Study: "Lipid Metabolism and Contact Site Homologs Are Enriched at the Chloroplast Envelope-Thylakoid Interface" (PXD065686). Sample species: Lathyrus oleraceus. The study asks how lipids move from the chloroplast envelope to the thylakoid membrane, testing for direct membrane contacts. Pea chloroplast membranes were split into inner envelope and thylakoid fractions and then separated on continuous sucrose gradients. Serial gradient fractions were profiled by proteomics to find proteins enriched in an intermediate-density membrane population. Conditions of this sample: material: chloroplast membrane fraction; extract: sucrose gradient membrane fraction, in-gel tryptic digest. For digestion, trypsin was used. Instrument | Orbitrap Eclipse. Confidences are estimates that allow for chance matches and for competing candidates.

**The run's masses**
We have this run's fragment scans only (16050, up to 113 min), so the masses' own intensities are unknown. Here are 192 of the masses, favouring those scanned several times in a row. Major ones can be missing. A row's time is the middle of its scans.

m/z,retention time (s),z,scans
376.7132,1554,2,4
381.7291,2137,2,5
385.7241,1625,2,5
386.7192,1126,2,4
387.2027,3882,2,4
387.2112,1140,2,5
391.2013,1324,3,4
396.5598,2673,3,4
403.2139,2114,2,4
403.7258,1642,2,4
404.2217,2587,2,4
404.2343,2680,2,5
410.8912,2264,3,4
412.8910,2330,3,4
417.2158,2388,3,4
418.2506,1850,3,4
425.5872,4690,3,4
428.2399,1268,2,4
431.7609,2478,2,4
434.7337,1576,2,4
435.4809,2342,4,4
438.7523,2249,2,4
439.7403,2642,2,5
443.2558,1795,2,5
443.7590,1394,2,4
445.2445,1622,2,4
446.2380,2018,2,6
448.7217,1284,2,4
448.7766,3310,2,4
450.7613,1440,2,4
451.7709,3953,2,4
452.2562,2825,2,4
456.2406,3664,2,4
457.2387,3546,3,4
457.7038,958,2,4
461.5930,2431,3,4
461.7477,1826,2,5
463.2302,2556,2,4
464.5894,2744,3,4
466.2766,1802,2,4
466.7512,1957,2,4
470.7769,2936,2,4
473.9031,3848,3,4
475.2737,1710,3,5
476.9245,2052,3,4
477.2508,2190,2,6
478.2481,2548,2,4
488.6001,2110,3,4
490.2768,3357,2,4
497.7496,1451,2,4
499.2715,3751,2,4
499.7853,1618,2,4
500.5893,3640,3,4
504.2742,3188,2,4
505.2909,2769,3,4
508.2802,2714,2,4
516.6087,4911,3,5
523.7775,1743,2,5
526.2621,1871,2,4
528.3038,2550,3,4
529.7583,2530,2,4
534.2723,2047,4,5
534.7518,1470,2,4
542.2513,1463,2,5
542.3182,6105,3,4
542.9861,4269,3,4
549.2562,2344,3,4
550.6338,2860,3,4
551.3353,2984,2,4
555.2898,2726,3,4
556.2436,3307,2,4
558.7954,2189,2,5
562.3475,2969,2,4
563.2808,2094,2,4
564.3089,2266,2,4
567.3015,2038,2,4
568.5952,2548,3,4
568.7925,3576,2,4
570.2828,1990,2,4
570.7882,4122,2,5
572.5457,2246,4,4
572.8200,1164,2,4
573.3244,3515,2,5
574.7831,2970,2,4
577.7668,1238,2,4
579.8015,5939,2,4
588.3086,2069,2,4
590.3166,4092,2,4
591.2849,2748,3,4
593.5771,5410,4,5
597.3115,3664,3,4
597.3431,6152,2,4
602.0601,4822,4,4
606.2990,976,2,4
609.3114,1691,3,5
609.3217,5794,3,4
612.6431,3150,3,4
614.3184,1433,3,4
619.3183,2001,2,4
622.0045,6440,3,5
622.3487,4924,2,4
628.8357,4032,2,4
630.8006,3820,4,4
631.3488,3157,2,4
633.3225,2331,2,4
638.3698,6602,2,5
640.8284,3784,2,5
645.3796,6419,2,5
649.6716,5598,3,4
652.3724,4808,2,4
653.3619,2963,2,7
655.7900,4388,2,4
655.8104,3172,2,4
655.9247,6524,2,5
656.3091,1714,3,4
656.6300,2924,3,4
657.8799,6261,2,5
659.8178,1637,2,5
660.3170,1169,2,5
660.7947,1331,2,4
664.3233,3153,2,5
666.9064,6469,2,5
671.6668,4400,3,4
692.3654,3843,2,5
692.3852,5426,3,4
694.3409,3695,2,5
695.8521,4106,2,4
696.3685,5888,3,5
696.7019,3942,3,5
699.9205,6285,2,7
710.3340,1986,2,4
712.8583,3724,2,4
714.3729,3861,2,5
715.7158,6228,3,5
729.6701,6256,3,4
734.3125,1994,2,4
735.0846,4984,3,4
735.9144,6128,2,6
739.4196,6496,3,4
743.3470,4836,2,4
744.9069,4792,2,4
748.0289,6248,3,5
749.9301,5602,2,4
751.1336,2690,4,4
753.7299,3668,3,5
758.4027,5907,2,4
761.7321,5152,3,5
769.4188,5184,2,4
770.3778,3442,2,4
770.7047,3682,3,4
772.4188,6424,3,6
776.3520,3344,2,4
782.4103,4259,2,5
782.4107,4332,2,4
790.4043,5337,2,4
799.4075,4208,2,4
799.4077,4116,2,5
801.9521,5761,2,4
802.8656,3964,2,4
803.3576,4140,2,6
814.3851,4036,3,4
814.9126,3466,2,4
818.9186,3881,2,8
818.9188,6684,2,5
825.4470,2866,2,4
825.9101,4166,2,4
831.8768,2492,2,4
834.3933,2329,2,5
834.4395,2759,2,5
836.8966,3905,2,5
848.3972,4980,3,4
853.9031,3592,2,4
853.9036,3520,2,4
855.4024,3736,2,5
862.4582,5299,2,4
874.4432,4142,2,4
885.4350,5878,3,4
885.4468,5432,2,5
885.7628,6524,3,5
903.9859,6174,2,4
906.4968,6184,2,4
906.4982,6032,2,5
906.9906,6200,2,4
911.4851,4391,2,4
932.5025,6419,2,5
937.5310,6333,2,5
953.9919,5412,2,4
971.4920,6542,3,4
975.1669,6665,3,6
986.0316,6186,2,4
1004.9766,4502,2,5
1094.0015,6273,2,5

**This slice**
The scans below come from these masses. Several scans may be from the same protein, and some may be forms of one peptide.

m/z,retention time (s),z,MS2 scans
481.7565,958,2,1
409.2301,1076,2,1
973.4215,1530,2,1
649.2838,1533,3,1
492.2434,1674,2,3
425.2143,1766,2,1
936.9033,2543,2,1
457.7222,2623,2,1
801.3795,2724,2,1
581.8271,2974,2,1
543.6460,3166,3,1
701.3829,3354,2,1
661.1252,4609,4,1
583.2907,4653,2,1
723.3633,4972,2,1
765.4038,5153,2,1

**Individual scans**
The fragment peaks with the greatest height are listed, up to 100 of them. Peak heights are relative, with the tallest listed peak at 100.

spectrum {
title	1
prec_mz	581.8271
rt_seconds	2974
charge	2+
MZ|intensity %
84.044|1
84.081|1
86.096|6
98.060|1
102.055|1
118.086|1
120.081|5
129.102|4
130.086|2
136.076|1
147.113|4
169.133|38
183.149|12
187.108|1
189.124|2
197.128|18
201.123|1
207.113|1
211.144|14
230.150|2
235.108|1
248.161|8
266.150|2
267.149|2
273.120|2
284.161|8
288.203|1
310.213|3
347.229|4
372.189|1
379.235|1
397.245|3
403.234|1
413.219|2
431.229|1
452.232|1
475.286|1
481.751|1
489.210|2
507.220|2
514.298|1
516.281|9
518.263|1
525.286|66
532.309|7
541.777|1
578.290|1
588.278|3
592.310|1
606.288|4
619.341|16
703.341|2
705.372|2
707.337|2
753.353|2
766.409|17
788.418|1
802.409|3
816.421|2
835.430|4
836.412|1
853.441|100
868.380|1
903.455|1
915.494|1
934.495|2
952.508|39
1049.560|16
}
Interpreted peaks:
y8	853.441
y10^2	525.286
y9	952.508
PV-CO internal	169.133
PV internal	197.128
y7	766.409
y10	1049.560
y6	619.341
b2	211.144
a2	183.149
y10-H2O^2	516.281
PVS internal	284.161
y2	248.161
y5	532.309
imm. L/I	86.096
imm. F	120.081
y3	347.229
y1	147.113
y8-H2O	835.430
y1-H2O	129.102
b3	310.213
b4	397.245
b8	816.421
y1-NH3	130.086
PVS-H2O internal	266.150
y9-H2O	934.495
SGQ internal	273.120
y2-H2O	230.150
SF internal	235.108
PVSF internal	431.229
imm. K-NH3	84.081
y5-H2O	514.298
SGQV internal	372.189
PVSFS internal	518.263
imm. Q-NH3	84.044
VS internal	187.108
b9	915.494
y8-NH3	836.412
b4-H2O	379.235
SF-CO internal	207.113
y4	475.286
VT internal	201.123
Leading candidate: IPVSFSGQVTK [99%]
Protein: AIG1-type G domain-containing protein (KIW84_014572, A0A9D5GZA4)

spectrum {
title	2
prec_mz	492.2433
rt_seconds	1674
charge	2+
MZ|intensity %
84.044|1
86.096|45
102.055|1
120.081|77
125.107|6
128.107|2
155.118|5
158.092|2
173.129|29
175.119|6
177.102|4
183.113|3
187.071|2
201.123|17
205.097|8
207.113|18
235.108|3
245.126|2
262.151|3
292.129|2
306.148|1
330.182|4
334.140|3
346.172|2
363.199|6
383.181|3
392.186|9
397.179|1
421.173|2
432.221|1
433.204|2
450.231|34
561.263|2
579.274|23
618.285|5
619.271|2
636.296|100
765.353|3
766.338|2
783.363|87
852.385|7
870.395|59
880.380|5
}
Interpreted peaks:
y6	636.296
y7	783.363
imm. F	120.081
y8	870.395
imm. L/I	86.096
y4	450.231
a2	173.129
y5	579.274
SF-CO internal	207.113
b2	201.123
y7^2	392.186
FG internal	205.097
y8-H2O	852.385
y1	175.119
y3	363.199
y6-H2O	618.285
FG-CO internal	177.102
b3-H2O	330.182
FGE internal	334.140
SF internal	235.108
y7-H2O	765.353
y2	262.151
y7-H2O^2	383.181
b2-H2O	183.113
y5-H2O	561.263
y2-NH3	245.126
y7-NH3	766.338
y6-NH3	619.271
SFG internal	292.129
y4-NH3	433.204
GE internal	187.071
y3-NH3	346.172
SFGE internal	421.173
y1-NH3	158.092
y4-H2O	432.221
imm. E	102.055
imm. E-H2O	84.044
Leading candidate: LSFGESTSR [99%]
Protein: Sodium/pyruvate cotransporter bass2 (KIW84_041444, A0A9D5ALA9)

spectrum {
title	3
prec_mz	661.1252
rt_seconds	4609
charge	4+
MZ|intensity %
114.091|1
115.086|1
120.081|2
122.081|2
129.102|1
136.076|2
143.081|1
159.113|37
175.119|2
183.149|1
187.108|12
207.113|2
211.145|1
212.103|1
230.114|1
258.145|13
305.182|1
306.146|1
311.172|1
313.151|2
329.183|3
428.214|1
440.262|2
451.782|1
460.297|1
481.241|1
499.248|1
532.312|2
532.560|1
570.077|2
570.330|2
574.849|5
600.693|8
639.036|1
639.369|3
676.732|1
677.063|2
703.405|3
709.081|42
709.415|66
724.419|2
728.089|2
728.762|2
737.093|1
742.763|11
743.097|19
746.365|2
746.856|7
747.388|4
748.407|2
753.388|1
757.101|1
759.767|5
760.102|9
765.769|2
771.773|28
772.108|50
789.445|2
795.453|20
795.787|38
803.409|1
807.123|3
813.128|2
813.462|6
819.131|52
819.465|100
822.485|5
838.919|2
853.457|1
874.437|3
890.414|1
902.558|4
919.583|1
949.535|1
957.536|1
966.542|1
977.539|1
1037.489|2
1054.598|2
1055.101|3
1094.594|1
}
Interpreted peaks:
y24^3 13C	819.465
y20^3 13C	709.415
y24^3	819.131
y22^3 13C	772.108
y20^3	709.081
y23^3 13C	795.787
a2	159.113
y22^3	771.773
y23^3	795.453
y21^3 13C	743.097
b3	258.145
b2	187.108
y21^3	742.763
y17^3	600.693
y16^2	822.485
y11^2	574.849
y8-NH3	902.558
y20-NH3^2 13C	1055.101
y12^2	639.369
b4	329.183
y19^3 13C	677.063
y20-NH3^2	1054.598
y4	440.262
y1	175.119
y14^2	724.419
y19^3	676.732
AA-CO internal	115.086
AA internal	143.081
y8^2	460.297
AAS-H2O internal	212.103
y8-NH3^2	451.782
y18-NH3^2	949.535
y8	919.583
b6-H2O	499.248
b4-H2O	311.172
PL-CO internal	183.149
y18^3	639.036
AAS internal	230.114
PL internal	211.145
Leading candidate: SVAASTPLDRPVGLESAAPLLRPAPR [99%]
Protein: AIG1-type G domain-containing protein (KIW84_014572, A0A9D5GZA4)

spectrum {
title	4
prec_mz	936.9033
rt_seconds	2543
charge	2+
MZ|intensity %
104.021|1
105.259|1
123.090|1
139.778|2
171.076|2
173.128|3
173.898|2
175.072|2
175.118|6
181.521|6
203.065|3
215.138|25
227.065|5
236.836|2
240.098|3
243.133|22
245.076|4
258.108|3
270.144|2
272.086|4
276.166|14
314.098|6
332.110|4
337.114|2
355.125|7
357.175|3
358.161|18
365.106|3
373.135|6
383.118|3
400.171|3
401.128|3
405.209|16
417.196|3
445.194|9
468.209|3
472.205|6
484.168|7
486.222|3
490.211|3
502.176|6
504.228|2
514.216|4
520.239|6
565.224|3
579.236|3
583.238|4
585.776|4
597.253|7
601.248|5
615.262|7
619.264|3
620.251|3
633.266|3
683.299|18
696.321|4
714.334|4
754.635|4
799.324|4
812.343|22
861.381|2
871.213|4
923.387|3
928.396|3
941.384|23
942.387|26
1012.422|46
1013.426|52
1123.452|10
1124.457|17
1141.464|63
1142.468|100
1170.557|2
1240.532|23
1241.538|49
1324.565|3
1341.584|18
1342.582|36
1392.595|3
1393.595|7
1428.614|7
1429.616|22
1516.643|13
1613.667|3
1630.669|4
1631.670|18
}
Interpreted peaks:
y9	1141.464
y8 13C	1013.426
y8	1012.422
y7 13C	942.387
a2	215.138
y10	1240.532
y7	941.384
y6	812.343
b2	243.133
y11	1341.584
b3	358.161
y5	683.299
y3	405.209
y2	276.166
y9-H2O	1123.452
b4	445.194
b6-H2O	615.262
y12	1428.614
y1	175.118
y4	520.239
EDS-H2O internal	314.098
ED-H2O internal	227.065
y14	1630.669
EDS internal	332.110
b5-H2O	514.216
b7-H2O	714.334
ED internal	245.076
a4	417.196
y11-NH3	1324.565
b6	633.266
DS internal	203.065
p-NH3^2	928.396
b8	861.381
SS internal	175.072
Leading candidate: IEDSSTVEAEEYDETR [99%]
Protein: AIG1-type G domain-containing protein (KIW84_014572, A0A9D5GZA4)

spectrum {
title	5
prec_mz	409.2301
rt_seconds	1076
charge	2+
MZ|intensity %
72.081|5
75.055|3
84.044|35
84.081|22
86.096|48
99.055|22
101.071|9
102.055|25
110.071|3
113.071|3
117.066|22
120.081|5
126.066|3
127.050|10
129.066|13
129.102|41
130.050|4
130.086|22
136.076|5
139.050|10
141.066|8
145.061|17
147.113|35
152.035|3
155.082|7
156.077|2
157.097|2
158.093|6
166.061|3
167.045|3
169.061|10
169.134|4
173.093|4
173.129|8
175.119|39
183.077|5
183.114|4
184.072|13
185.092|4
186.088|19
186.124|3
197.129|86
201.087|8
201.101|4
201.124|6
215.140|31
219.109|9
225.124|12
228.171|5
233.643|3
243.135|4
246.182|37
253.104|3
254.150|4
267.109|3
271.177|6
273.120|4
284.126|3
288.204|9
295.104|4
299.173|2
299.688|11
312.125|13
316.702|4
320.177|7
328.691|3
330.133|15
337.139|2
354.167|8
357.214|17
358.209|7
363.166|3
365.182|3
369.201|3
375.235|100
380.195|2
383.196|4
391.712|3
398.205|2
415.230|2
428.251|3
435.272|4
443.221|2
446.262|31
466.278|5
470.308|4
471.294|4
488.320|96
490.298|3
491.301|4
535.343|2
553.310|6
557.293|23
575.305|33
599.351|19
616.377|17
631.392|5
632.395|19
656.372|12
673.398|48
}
Interpreted peaks:
y3	375.235
y4	488.320
y6	673.398
imm. L/I	86.096
y1	175.119
imm. Q-NH3	84.044
a2	117.066
y5-NH3	599.351
b2	145.061
y5	616.377
b3-H2O	184.072
y6-NH3	656.372
y5-H2O^2	299.688
b2-H2O	127.050
y2	288.204
imm. Q	101.071
y3-NH3	358.209
y1-NH3	158.093
y2-NH3	271.177
y4-NH3	471.294
SGQ internal	273.120
y4-H2O	470.308
y6-NH3^2	328.691
b5	443.221
a5	415.230
GQI internal	299.173
Leading candidate: GSGQISIR [99%]
Protein: a variant or close relative of AIG1-type G domain-containing protein (KIW84_014572, A0A9D5GZA4)

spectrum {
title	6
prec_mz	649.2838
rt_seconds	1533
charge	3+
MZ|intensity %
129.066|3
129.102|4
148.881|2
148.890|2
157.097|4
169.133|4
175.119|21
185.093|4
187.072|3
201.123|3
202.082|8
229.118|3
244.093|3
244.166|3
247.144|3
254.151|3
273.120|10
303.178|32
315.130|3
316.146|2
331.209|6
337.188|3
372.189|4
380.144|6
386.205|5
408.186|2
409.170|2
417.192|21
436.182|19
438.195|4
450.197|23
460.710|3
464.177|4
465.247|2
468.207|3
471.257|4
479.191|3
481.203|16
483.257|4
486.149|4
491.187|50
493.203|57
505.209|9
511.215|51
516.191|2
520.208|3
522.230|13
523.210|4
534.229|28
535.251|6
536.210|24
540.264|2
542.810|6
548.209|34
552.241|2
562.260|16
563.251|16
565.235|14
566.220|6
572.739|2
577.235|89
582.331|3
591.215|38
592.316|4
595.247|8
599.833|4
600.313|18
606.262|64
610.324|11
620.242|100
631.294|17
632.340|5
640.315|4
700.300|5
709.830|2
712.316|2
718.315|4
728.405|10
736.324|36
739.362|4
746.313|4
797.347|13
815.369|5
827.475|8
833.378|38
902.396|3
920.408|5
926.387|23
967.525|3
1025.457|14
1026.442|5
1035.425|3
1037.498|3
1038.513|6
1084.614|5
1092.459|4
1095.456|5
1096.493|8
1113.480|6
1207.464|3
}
Interpreted peaks:
y8	833.378
y7	736.324
y2	303.178
y8^2	417.192
y1	175.119
y5	562.260
b7	610.324
y5-NH3^2	273.120
y12-H2O^2	595.247
b12	1113.480
y8-H2O	815.369
b12-H2O	1095.456
b11	1026.442
y9	920.408
y11	1092.459
b7-H2O	592.316
b8	739.362
y7-H2O	718.315
a7	582.331
GEG internal	244.093
y9-H2O	902.396
y10	1035.425
GPV internal	254.151
b4	315.130
y9^2	460.710
b2	129.066
y8-H2O^2	408.186
y6-H2O^2	316.146
PVVED internal	540.264
Leading candidate: AGEGPVVEDGDSPSSGSDQR [99%]
Protein: ATP-dependent zinc metalloprotease FTSH 9 (KIW84_054568, A0A9D4WTE8)

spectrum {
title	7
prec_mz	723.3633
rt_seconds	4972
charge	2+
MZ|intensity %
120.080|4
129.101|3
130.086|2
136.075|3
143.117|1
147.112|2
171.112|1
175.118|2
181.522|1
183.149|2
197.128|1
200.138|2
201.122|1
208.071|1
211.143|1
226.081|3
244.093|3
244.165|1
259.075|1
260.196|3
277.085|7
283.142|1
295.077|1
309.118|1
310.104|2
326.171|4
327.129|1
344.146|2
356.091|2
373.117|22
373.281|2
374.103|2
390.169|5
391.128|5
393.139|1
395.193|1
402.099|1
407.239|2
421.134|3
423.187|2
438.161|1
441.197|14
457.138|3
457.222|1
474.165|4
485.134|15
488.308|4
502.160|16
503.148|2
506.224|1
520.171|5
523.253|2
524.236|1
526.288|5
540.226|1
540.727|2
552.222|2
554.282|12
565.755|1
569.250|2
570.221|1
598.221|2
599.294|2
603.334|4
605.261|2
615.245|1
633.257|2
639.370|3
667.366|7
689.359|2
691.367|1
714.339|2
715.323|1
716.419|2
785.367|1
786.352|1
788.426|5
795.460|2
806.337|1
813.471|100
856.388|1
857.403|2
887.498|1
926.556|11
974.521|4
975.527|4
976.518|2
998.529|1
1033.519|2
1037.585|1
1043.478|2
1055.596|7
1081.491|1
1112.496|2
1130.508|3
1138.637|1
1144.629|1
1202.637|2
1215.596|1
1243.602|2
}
Interpreted peaks:
y7	813.471
b3-H2O	373.117
b4-H2O	502.160
PIDD internal	441.197
PIDDI internal	554.282
y8	926.556
y9	1055.596
M[Oxidation]E internal	277.085
PIDDIL internal	667.366
b4	520.171
M[Oxidation]EI internal	390.169
b3	391.128
y5	603.334
y4	488.308
PID internal	326.171
b2	244.093
y1-H2O	129.101
b2-H2O	226.081
y2	260.196
b3-NH3	374.103
y7-H2O	795.460
y1	147.112
y3	373.281
IDD internal	344.146
b5	633.257
b4-NH3	503.148
a5	605.261
y7^2	407.239
y1-NH3	130.086
y10	1202.637
IP-CO internal	183.149
y6	716.419
y10-CH4SO	1138.637
y9-H2O	1037.585
IP internal	211.143
p-CH4SO^2	691.367
b5-H2O	615.245
b3-CH4SO	327.129
M[Oxidation]E-H2O internal	259.075
Leading candidate: ENM[Oxidation]EIPIDDILK [99%]
Protein: peptidylprolyl isomerase (KIW84_020261, A0A9D5B8B1)

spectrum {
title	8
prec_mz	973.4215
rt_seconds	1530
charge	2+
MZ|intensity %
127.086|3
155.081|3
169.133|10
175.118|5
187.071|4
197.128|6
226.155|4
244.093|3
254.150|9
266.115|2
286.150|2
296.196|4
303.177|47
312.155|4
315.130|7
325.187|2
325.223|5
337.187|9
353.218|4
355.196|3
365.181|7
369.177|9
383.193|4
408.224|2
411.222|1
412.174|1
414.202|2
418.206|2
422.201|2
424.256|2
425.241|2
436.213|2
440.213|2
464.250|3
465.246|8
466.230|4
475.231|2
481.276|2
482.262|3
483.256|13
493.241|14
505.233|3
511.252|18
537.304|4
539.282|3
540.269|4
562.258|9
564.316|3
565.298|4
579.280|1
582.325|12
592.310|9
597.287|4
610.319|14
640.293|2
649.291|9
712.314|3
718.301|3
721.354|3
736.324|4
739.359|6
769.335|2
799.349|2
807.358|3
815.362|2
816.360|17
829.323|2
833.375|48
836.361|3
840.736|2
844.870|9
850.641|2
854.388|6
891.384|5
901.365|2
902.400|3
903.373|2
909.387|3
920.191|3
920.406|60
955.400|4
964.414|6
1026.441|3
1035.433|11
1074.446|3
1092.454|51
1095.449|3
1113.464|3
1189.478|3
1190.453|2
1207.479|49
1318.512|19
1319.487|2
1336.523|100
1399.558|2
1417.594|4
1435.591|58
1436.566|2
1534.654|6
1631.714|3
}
Same neutral mass as scan 6, in a different charge state and at about the same time. Shared peaks include scan 6's y1, y2, y5, y7, y8, y9, y10 and y11.
Interpreted peaks:
y13	1336.523
y9	920.406
y14	1435.591
y11	1092.454
y12	1207.479
y8	833.375
y2	303.177
y13-H2O	1318.512
b6	511.252
y16^2	816.360
b7	610.319
b6-H2O	493.241
a6	483.256
a7	582.325
y10	1035.433
PV-CO internal	169.133
GPV internal	254.150
y5	562.258
b7-H2O	592.310
y17^2	844.870
y6	649.291
b4	315.130
p-H2O^2	964.414
y15	1534.654
b8	739.359
PV internal	197.128
b9	854.388
y1	175.118
GPVV internal	353.218
PVV internal	296.196
y14-H2O	1417.594
y7	736.324
PVVED internal	540.269
GE internal	187.071
EGPV internal	383.193
PVVEDG internal	597.287
DQ internal	244.093
y16	1631.714
b8-H2O	721.354
GP-CO internal	127.086
GP internal	155.081
y14^2	718.301
y4	505.233
b12	1113.464
y11-H2O	1074.446
y16-H2O^2	807.358
y12-H2O	1189.478
y9-H2O	902.400
b11	1026.441
y18^2	909.387
y17-NH3^2	836.361
b12-H2O	1095.449
y12-NH3	1190.453
y3	418.206
y2-NH3	286.150
y9-NH3	903.373
PVVE internal	425.241
y8-H2O	815.362
y13-NH3	1319.487
Leading candidate: AGEGPVVEDGDSPSSGSDQR [99%]
Protein: ATP-dependent zinc metalloprotease FTSH 9 (KIW84_054568, A0A9D4WTE8)

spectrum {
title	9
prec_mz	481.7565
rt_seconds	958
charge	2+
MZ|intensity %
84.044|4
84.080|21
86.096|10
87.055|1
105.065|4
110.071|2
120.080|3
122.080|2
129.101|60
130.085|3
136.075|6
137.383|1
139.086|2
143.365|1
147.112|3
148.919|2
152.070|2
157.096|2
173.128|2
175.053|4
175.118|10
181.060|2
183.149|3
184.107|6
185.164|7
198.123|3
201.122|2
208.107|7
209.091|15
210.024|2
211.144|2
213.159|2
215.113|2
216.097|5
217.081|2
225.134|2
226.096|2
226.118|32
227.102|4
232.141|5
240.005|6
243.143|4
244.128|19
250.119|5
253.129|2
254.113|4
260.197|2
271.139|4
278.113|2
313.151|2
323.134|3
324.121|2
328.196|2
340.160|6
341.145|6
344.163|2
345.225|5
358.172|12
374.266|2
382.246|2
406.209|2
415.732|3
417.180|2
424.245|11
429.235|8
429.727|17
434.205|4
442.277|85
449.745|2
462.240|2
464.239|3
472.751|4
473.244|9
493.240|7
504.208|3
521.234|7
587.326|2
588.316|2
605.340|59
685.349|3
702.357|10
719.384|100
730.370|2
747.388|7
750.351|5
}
Interpreted peaks:
y6	719.384
y4	442.277
y5	605.340
b2-H2O	226.118
imm. K-NH3	84.080
b2	244.128
b3	358.172
y7^2	424.245
y6-NH3	702.357
imm. L/I	86.096
y1	175.118
p-NH3^2	473.244
a4	493.240
b4	521.234
b3-NH3	341.145
b3-H2O	340.160
imm. Y	136.075
y2	232.141
NY-CO internal	250.119
y3	345.225
b2-NH3	227.102
KN internal	243.143
p-H2O^2	472.751
y7-NH3^2	415.732
PL-CO internal	183.149
b4-NH3	504.208
NY internal	278.113
y5-NH3	588.316
y3-NH3	328.196
y2-NH3	215.113
PL internal	211.144
KNY internal	406.209
imm. N	87.055
Leading candidate: DKNYPLGR [99%]
Protein: AIG1-type G domain-containing protein (KIW84_014572, A0A9D5GZA4)

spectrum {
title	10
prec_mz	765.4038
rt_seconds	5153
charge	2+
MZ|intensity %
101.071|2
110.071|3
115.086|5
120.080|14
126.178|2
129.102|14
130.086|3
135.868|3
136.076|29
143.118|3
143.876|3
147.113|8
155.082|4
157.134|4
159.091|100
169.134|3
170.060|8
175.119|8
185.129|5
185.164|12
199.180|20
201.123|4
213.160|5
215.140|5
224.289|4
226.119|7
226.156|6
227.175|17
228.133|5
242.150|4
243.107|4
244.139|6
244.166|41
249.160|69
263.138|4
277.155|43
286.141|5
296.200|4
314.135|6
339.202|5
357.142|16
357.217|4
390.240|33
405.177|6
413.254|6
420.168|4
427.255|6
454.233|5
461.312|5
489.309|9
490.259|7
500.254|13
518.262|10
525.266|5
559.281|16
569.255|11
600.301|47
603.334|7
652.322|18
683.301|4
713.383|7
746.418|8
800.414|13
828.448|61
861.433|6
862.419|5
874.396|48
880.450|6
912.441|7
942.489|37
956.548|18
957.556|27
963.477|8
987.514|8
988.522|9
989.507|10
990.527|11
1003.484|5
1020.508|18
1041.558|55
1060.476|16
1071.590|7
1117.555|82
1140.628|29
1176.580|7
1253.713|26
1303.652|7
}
Interpreted peaks:
imm. W	159.091
y11	1117.555
y6	600.301
y2	244.166
imm. Y	136.076
a2	199.180
y10	1020.508
y12^2	652.322
b2	227.175
y11^2	559.281
PGSD internal	357.142
y1-H2O	129.102
y8	800.414
PGYSL internal	518.262
y1	147.113
y9	963.477
y7	713.383
PGYS internal	405.177
y2-H2O	226.156
b3	413.254
y10-NH3	1003.484
y1-NH3	130.086
Leading candidate: LLWPGYSLPGSDPK [99%]
Protein: ATP-dependent zinc metalloprotease FTSH 9 (KIW84_054568, A0A9D4WTE8)

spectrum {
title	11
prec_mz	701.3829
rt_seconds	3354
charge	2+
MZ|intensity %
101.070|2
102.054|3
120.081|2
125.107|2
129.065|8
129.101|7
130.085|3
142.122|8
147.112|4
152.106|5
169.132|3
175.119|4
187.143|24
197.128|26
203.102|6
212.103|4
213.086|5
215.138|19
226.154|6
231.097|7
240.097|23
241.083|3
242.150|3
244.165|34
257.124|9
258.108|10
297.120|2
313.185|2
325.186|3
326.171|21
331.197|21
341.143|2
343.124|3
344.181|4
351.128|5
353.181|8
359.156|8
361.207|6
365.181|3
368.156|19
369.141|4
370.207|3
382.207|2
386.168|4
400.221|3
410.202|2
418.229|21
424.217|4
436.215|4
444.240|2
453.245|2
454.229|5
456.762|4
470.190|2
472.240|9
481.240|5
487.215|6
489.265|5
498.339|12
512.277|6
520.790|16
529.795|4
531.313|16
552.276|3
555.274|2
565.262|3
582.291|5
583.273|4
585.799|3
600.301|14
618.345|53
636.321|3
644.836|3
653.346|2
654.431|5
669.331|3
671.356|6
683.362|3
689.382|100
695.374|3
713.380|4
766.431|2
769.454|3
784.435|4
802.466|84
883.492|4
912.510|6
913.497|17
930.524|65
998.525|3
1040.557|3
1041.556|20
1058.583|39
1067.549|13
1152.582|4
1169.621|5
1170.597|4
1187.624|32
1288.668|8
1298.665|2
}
Interpreted peaks:
y7	689.382
y8	802.466
y9	930.524
y6	618.345
y10	1058.583
y2	244.165
y11	1187.624
b2-H2O	197.128
a2	187.143
EQ-H2O internal	240.097
b3-H2O	326.171
y4	418.229
y3	331.197
y10-NH3	1041.556
b2	215.138
EQQ-H2O internal	368.156
y9-NH3	913.497
y10-H2O^2	520.790
y5	531.313
b5	600.301
EQ internal	258.108
b4	472.240
QQ internal	257.124
TEQ internal	359.156
y12	1288.668
TE internal	231.097
y1-H2O	129.101
TEQQ internal	487.215
y2-H2O	226.154
y9-H2O	912.510
TE-CO internal	203.102
b4-H2O	454.229
y11-H2O	1169.621
b5-H2O	582.291
TE-H2O internal	213.086
b3	344.181
b5-NH3	583.273
y9-H2O^2	456.762
y10^2	529.795
y1	147.112
b6	713.380
EQQ internal	386.168
y11-NH3	1170.597
QQL internal	370.207
y1-NH3	130.085
imm. E	102.054
b6-H2O	695.374
y12^2	644.836
y11-NH3^2	585.799
QL internal	242.150
y12-NH3^2	636.321
y4-H2O	400.221
y3-H2O	313.185
imm. Q	101.070
TEQ-H2O internal	341.143
Leading candidate: LTEQQLASLSSPK [99%]
Protein: peptidylprolyl isomerase (KIW84_020261, A0A9D5B8B1)

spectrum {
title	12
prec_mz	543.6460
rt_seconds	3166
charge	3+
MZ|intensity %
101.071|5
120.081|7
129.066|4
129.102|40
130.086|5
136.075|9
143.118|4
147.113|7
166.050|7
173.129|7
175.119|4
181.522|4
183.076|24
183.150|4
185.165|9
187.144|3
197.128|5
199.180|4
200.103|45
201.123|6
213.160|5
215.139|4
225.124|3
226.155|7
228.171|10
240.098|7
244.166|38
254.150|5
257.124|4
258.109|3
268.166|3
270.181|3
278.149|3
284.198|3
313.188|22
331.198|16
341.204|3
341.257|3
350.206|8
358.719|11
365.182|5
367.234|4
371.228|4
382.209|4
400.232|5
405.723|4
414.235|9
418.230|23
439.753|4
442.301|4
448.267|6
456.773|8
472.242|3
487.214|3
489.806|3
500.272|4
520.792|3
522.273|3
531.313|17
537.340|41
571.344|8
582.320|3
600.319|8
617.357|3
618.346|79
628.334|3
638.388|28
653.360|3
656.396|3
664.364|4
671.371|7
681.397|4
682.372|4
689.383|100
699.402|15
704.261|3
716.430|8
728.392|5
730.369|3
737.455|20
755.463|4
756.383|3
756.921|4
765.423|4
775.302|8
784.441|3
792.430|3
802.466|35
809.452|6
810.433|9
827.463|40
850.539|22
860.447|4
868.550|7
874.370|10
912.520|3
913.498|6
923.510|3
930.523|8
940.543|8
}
Relative to scan 11, the neutral mass is about 227.16 Da heavier. Recurring here: that scan's y2, y3, y4, y5, y6, y7, y8 and y9. Moved by the same mass: scan 11's b2 to 442.301 (b4 here), b3 to 571.344 (b5 here), b4 to 699.402 (b6 here), b5 to 827.463 (b7 here), b6 to 940.543 (b8 here).
Interpreted peaks:
y7	689.383
y6	618.346
y1-H2O	129.102
b7	827.463
y2	244.166
y8	802.466
y4	418.230
y3-H2O	313.188
y5	531.313
y3	331.198
b6	699.402
b2	228.171
b7^2	414.235
b7-NH3	810.433
b8	940.543
y9	930.523
b5	571.344
b6^2	350.206
y7-H2O	671.371
y1	147.113
EQ-H2O internal	240.098
y2-H2O	226.155
SL-CO internal	173.129
b7-H2O	809.452
SL internal	201.123
y9-NH3	913.498
y1-NH3	130.086
LT-H2O internal	197.128
imm. Q	101.071
LT internal	215.139
b7-NH3^2	405.723
b6-NH3	682.372
y14-NH3^2	756.921
b6-H2O	681.397
y14^2	765.423
QQ internal	257.124
b4	442.301
LT-CO internal	187.144
y9-H2O	912.520
y10-H2O^2	520.792
LTEQ internal	472.242
EQ internal	258.109
b3	341.257
b6-H2O^2	341.204
b8-NH3	923.510
TEQQ internal	487.214
Leading candidate: VKLTEQQLASLSSPK [99%]
Protein: peptidylprolyl isomerase (KIW84_020261, A0A9D5B8B1)

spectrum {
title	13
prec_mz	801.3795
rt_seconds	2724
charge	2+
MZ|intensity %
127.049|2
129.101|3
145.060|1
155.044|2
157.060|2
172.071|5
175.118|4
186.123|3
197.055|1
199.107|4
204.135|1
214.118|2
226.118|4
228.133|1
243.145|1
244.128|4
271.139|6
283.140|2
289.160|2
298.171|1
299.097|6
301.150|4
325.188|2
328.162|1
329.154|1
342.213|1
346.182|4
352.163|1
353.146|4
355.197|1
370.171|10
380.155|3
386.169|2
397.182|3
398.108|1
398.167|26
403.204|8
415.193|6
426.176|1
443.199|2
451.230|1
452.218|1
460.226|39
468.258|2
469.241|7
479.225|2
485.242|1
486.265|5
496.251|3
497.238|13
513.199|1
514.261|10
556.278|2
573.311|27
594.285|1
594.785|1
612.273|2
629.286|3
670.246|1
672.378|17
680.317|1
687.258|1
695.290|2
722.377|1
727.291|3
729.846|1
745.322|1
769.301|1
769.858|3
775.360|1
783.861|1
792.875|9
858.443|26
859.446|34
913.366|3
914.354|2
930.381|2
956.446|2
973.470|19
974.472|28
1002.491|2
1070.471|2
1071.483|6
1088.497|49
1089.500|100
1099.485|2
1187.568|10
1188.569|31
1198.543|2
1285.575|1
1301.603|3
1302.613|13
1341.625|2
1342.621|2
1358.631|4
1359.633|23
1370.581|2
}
Interpreted peaks:
y11	1088.497
y5	460.226
y6	573.311
y9	858.443
b5-NH3	398.167
y10	973.470
y7	672.378
b6-NH3	497.238
b6	514.261
y12	1187.568
p-NH3^2	792.875
y4	403.204
b5	415.193
y11-NH3	1071.483
VGN internal	271.139
GN internal	172.071
a6	486.265
b3-H2O	226.118
b4	301.150
b3	244.128
y1	175.118
y14	1358.631
y3	346.182
y13	1301.603
b6-H2O	496.251
b5-H2O	397.182
NV-CO internal	186.123
b8-NH3	727.291
b7	629.286
b4-H2O	283.140
y5-NH3	443.199
b10	930.381
y10-NH3	956.446
y6-NH3	556.278
y2	289.160
NV internal	214.118
GNVD internal	386.169
b2-H2O	127.049
y12^2 13C	594.785
y3-NH3	329.154
b2	145.060
LGG internal	228.133
y12^2	594.285
GVGN internal	328.162
Leading candidate: SGVGNVDDGEVLGGGNR [99%]
Protein: ATP-dependent zinc metalloprotease FTSH 9 (KIW84_054568, A0A9D4WTE8)

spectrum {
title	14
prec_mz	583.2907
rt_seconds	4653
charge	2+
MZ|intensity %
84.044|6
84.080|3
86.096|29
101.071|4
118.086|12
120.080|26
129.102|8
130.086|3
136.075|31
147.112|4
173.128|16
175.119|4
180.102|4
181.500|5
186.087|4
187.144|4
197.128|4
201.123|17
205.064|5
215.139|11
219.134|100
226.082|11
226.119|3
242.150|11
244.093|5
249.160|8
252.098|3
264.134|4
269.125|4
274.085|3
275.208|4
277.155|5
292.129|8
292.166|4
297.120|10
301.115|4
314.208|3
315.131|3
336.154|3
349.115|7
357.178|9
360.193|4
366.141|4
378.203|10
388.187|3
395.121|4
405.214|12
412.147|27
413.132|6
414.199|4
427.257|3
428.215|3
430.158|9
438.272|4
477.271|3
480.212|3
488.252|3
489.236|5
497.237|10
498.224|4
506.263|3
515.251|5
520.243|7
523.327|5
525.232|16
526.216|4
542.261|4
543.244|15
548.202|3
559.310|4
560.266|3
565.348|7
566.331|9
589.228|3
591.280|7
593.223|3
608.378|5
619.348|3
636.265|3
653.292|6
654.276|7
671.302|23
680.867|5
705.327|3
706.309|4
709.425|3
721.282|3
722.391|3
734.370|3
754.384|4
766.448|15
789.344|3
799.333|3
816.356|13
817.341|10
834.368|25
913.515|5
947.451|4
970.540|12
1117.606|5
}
Interpreted peaks:
y2	219.134
imm. Y	136.075
imm. L/I	86.096
b4-H2O	412.147
b7	834.368
b6	671.302
y2-H2O	201.123
b5-H2O	525.232
b5	543.244
b7-H2O	816.356
y1	118.086
IQY internal	405.214
b2-H2O	226.082
IT internal	215.139
b7-NH3	817.341
b3-H2O	297.120
YIT internal	378.203
b4	430.158
DIQ internal	357.178
YI-CO internal	249.160
QY internal	292.129
DIQY internal	520.243
b6-NH3	654.276
b4-NH3	413.132
b6-H2O	653.292
imm. E-H2O	84.044
b2	244.093
a5	515.251
YI internal	277.155
QY-CO internal	264.134
IT-CO internal	187.144
b5-NH3	526.216
NADI internal	414.199
imm. Q	101.071
NA internal	186.087
NAD internal	301.115
IT-H2O internal	197.128
YIT-H2O internal	360.193
b8	947.451
y4-H2O	477.271
ADIQ internal	428.215
b3	315.131
y3-H2O	314.208
QYIT internal	506.263
Leading candidate: ENADIQYITV [99%]
Protein: peptidylprolyl isomerase (KIW84_020261, A0A9D5B8B1)
Probably mixed in: GALM[Oxidation]GSVFGFGTGLYKK, charge 3, m/z 583.64; its peaks: y1 147.112, b3 242.150, y2 275.208, y3 438.272, y5 608.378, y6 709.425, y7 766.448, y8 913.515, y9 970.540, y10 1117.606

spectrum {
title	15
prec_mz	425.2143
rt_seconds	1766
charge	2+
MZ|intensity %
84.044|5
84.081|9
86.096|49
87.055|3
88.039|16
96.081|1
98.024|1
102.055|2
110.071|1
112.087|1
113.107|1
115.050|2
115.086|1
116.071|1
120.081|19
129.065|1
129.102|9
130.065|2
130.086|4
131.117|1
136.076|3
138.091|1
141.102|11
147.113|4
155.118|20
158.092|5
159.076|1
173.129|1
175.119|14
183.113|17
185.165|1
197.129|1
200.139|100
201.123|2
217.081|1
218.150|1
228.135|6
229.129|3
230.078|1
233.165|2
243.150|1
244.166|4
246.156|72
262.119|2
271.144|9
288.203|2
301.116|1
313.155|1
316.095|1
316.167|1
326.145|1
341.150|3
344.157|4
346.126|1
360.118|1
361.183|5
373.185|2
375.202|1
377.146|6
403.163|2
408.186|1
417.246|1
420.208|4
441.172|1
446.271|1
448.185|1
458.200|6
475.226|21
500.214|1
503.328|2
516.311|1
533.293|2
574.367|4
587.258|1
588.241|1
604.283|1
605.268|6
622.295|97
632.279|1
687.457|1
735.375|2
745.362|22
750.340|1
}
Interpreted peaks:
a2	200.139
y5	622.295
y2	246.156
imm. L/I	86.096
y4	475.226
imm. F	120.081
imm. D	88.039
y1	175.119
y5-NH3	605.268
y4-NH3	458.200
b2	228.135
FND internal	377.146
y3	361.183
y1-NH3	158.092
y3-NH3	344.157
a1	87.055
y2-NH3	229.129
FN internal	262.119
y6	735.375
b3	375.202
NDA internal	301.116
FNDA internal	448.185
ND internal	230.078
imm. R-NH3	112.087
Leading candidate: NIFNDAR [99%]
Protein: Aspartate aminotransferase (KIW84_060753, A0A9D4W2A0)

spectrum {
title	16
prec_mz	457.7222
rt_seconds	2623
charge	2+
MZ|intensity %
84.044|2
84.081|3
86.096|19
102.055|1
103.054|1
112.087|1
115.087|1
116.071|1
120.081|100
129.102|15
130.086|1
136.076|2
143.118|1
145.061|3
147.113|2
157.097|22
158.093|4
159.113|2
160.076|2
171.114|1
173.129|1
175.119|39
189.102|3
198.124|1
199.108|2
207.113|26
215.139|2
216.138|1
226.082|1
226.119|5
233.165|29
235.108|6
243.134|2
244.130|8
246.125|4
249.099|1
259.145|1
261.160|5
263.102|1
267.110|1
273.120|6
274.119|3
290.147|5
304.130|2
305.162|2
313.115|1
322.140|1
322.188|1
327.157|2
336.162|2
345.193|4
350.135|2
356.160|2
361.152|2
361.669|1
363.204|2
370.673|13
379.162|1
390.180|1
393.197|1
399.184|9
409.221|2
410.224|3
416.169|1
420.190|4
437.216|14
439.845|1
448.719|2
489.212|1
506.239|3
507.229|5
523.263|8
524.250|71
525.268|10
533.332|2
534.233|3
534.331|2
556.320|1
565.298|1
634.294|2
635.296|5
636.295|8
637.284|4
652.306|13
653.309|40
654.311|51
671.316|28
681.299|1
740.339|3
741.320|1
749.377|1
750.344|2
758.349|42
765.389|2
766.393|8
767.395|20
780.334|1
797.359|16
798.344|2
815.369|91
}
Interpreted peaks:
imm. F	120.081
y7	815.369
y4	524.250
y6	758.349
y5-H2O	653.309
y1	175.119
y5	671.316
SF-CO internal	207.113
b2	157.097
y7-H2O	797.359
a2	129.102
y3	437.216
y6-H2O^2	370.673
y7-H2O^2	399.184
b3	244.130
SF internal	235.108
y2-NH3	273.120
b3-H2O	226.119
y2	290.147
y1-NH3	158.093
y3-NH3	420.190
GS internal	145.061
y4-H2O	506.239
y5^2	336.162
y7-NH3	798.344
p-H2O^2	448.719
y5-H2O^2	327.157
SFD internal	350.135
SFS-H2O internal	304.130
y6-NH3	741.320
a3	216.138
imm. R-NH3	112.087
FD internal	263.102
GSFS internal	379.162
SFS internal	322.140
Leading candidate: VGSFSFDR [99%]
Protein: AIG1-type G domain-containing protein (KIW84_014572, A0A9D5GZA4)
Probably mixed in: FLENSFR, charge 2, m/z 456.73; its peaks: b2 261.160, y2 322.188, y3 409.221, y4 523.263, y5 652.306, y6 765.389

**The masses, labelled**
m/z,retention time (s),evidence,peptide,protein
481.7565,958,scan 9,DKNYPLGR,AIG1-type G domain-containing protein (A0A9D5GZA4)
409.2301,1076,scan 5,GSGQISIR,a variant or close relative of AIG1-type G domain-containing protein (A0A9D5GZA4)
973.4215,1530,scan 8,AGEGPVVEDGDSPSSGSDQR,ATP-dependent zinc metalloprotease FTSH 9 (A0A9D4WTE8)
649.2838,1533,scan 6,AGEGPVVEDGDSPSSGSDQR,ATP-dependent zinc metalloprotease FTSH 9 (A0A9D4WTE8)
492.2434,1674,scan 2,LSFGESTSR,Sodium/pyruvate cotransporter bass2 (A0A9D5ALA9)
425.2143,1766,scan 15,NIFNDAR,Aspartate aminotransferase (A0A9D4W2A0)
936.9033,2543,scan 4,IEDSSTVEAEEYDETR,AIG1-type G domain-containing protein (A0A9D5GZA4)
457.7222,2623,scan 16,VGSFSFDR,AIG1-type G domain-containing protein (A0A9D5GZA4)
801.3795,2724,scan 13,SGVGNVDDGEVLGGGNR,ATP-dependent zinc metalloprotease FTSH 9 (A0A9D4WTE8)
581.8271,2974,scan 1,IPVSFSGQVTK,AIG1-type G domain-containing protein (A0A9D5GZA4)
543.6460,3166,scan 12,VKLTEQQLASLSSPK,peptidylprolyl isomerase (A0A9D5B8B1)
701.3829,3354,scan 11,LTEQQLASLSSPK,peptidylprolyl isomerase (A0A9D5B8B1)
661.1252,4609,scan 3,SVAASTPLDRPVGLESAAPLLRPAPR,AIG1-type G domain-containing protein (A0A9D5GZA4)
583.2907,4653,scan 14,ENADIQYITV,peptidylprolyl isomerase (A0A9D5B8B1)
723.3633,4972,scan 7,ENM[Oxidation]EIPIDDILK,peptidylprolyl isomerase (A0A9D5B8B1)
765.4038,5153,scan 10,LLWPGYSLPGSDPK,ATP-dependent zinc metalloprotease FTSH 9 (A0A9D4WTE8)

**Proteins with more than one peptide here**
- Scans 1, 3, 4, 5, 9 and 16: 6 peptides of AIG1-type G domain-containing protein (KIW84_014572, A0A9D5GZA4) or of its close relatives.
- Scans 6, 8, 10 and 13: 3 peptides of ATP-dependent zinc metalloprotease FTSH 9 (KIW84_054568, A0A9D4WTE8). These scans cover residues 79-98, 142-155 and 193-209 of its 802 residues.
- Scans 7, 11, 12 and 14: 4 peptides of peptidylprolyl isomerase (KIW84_020261, A0A9D5B8B1). These scans cover residues 433-447, 477-488 and 528-537 of its 537 residues.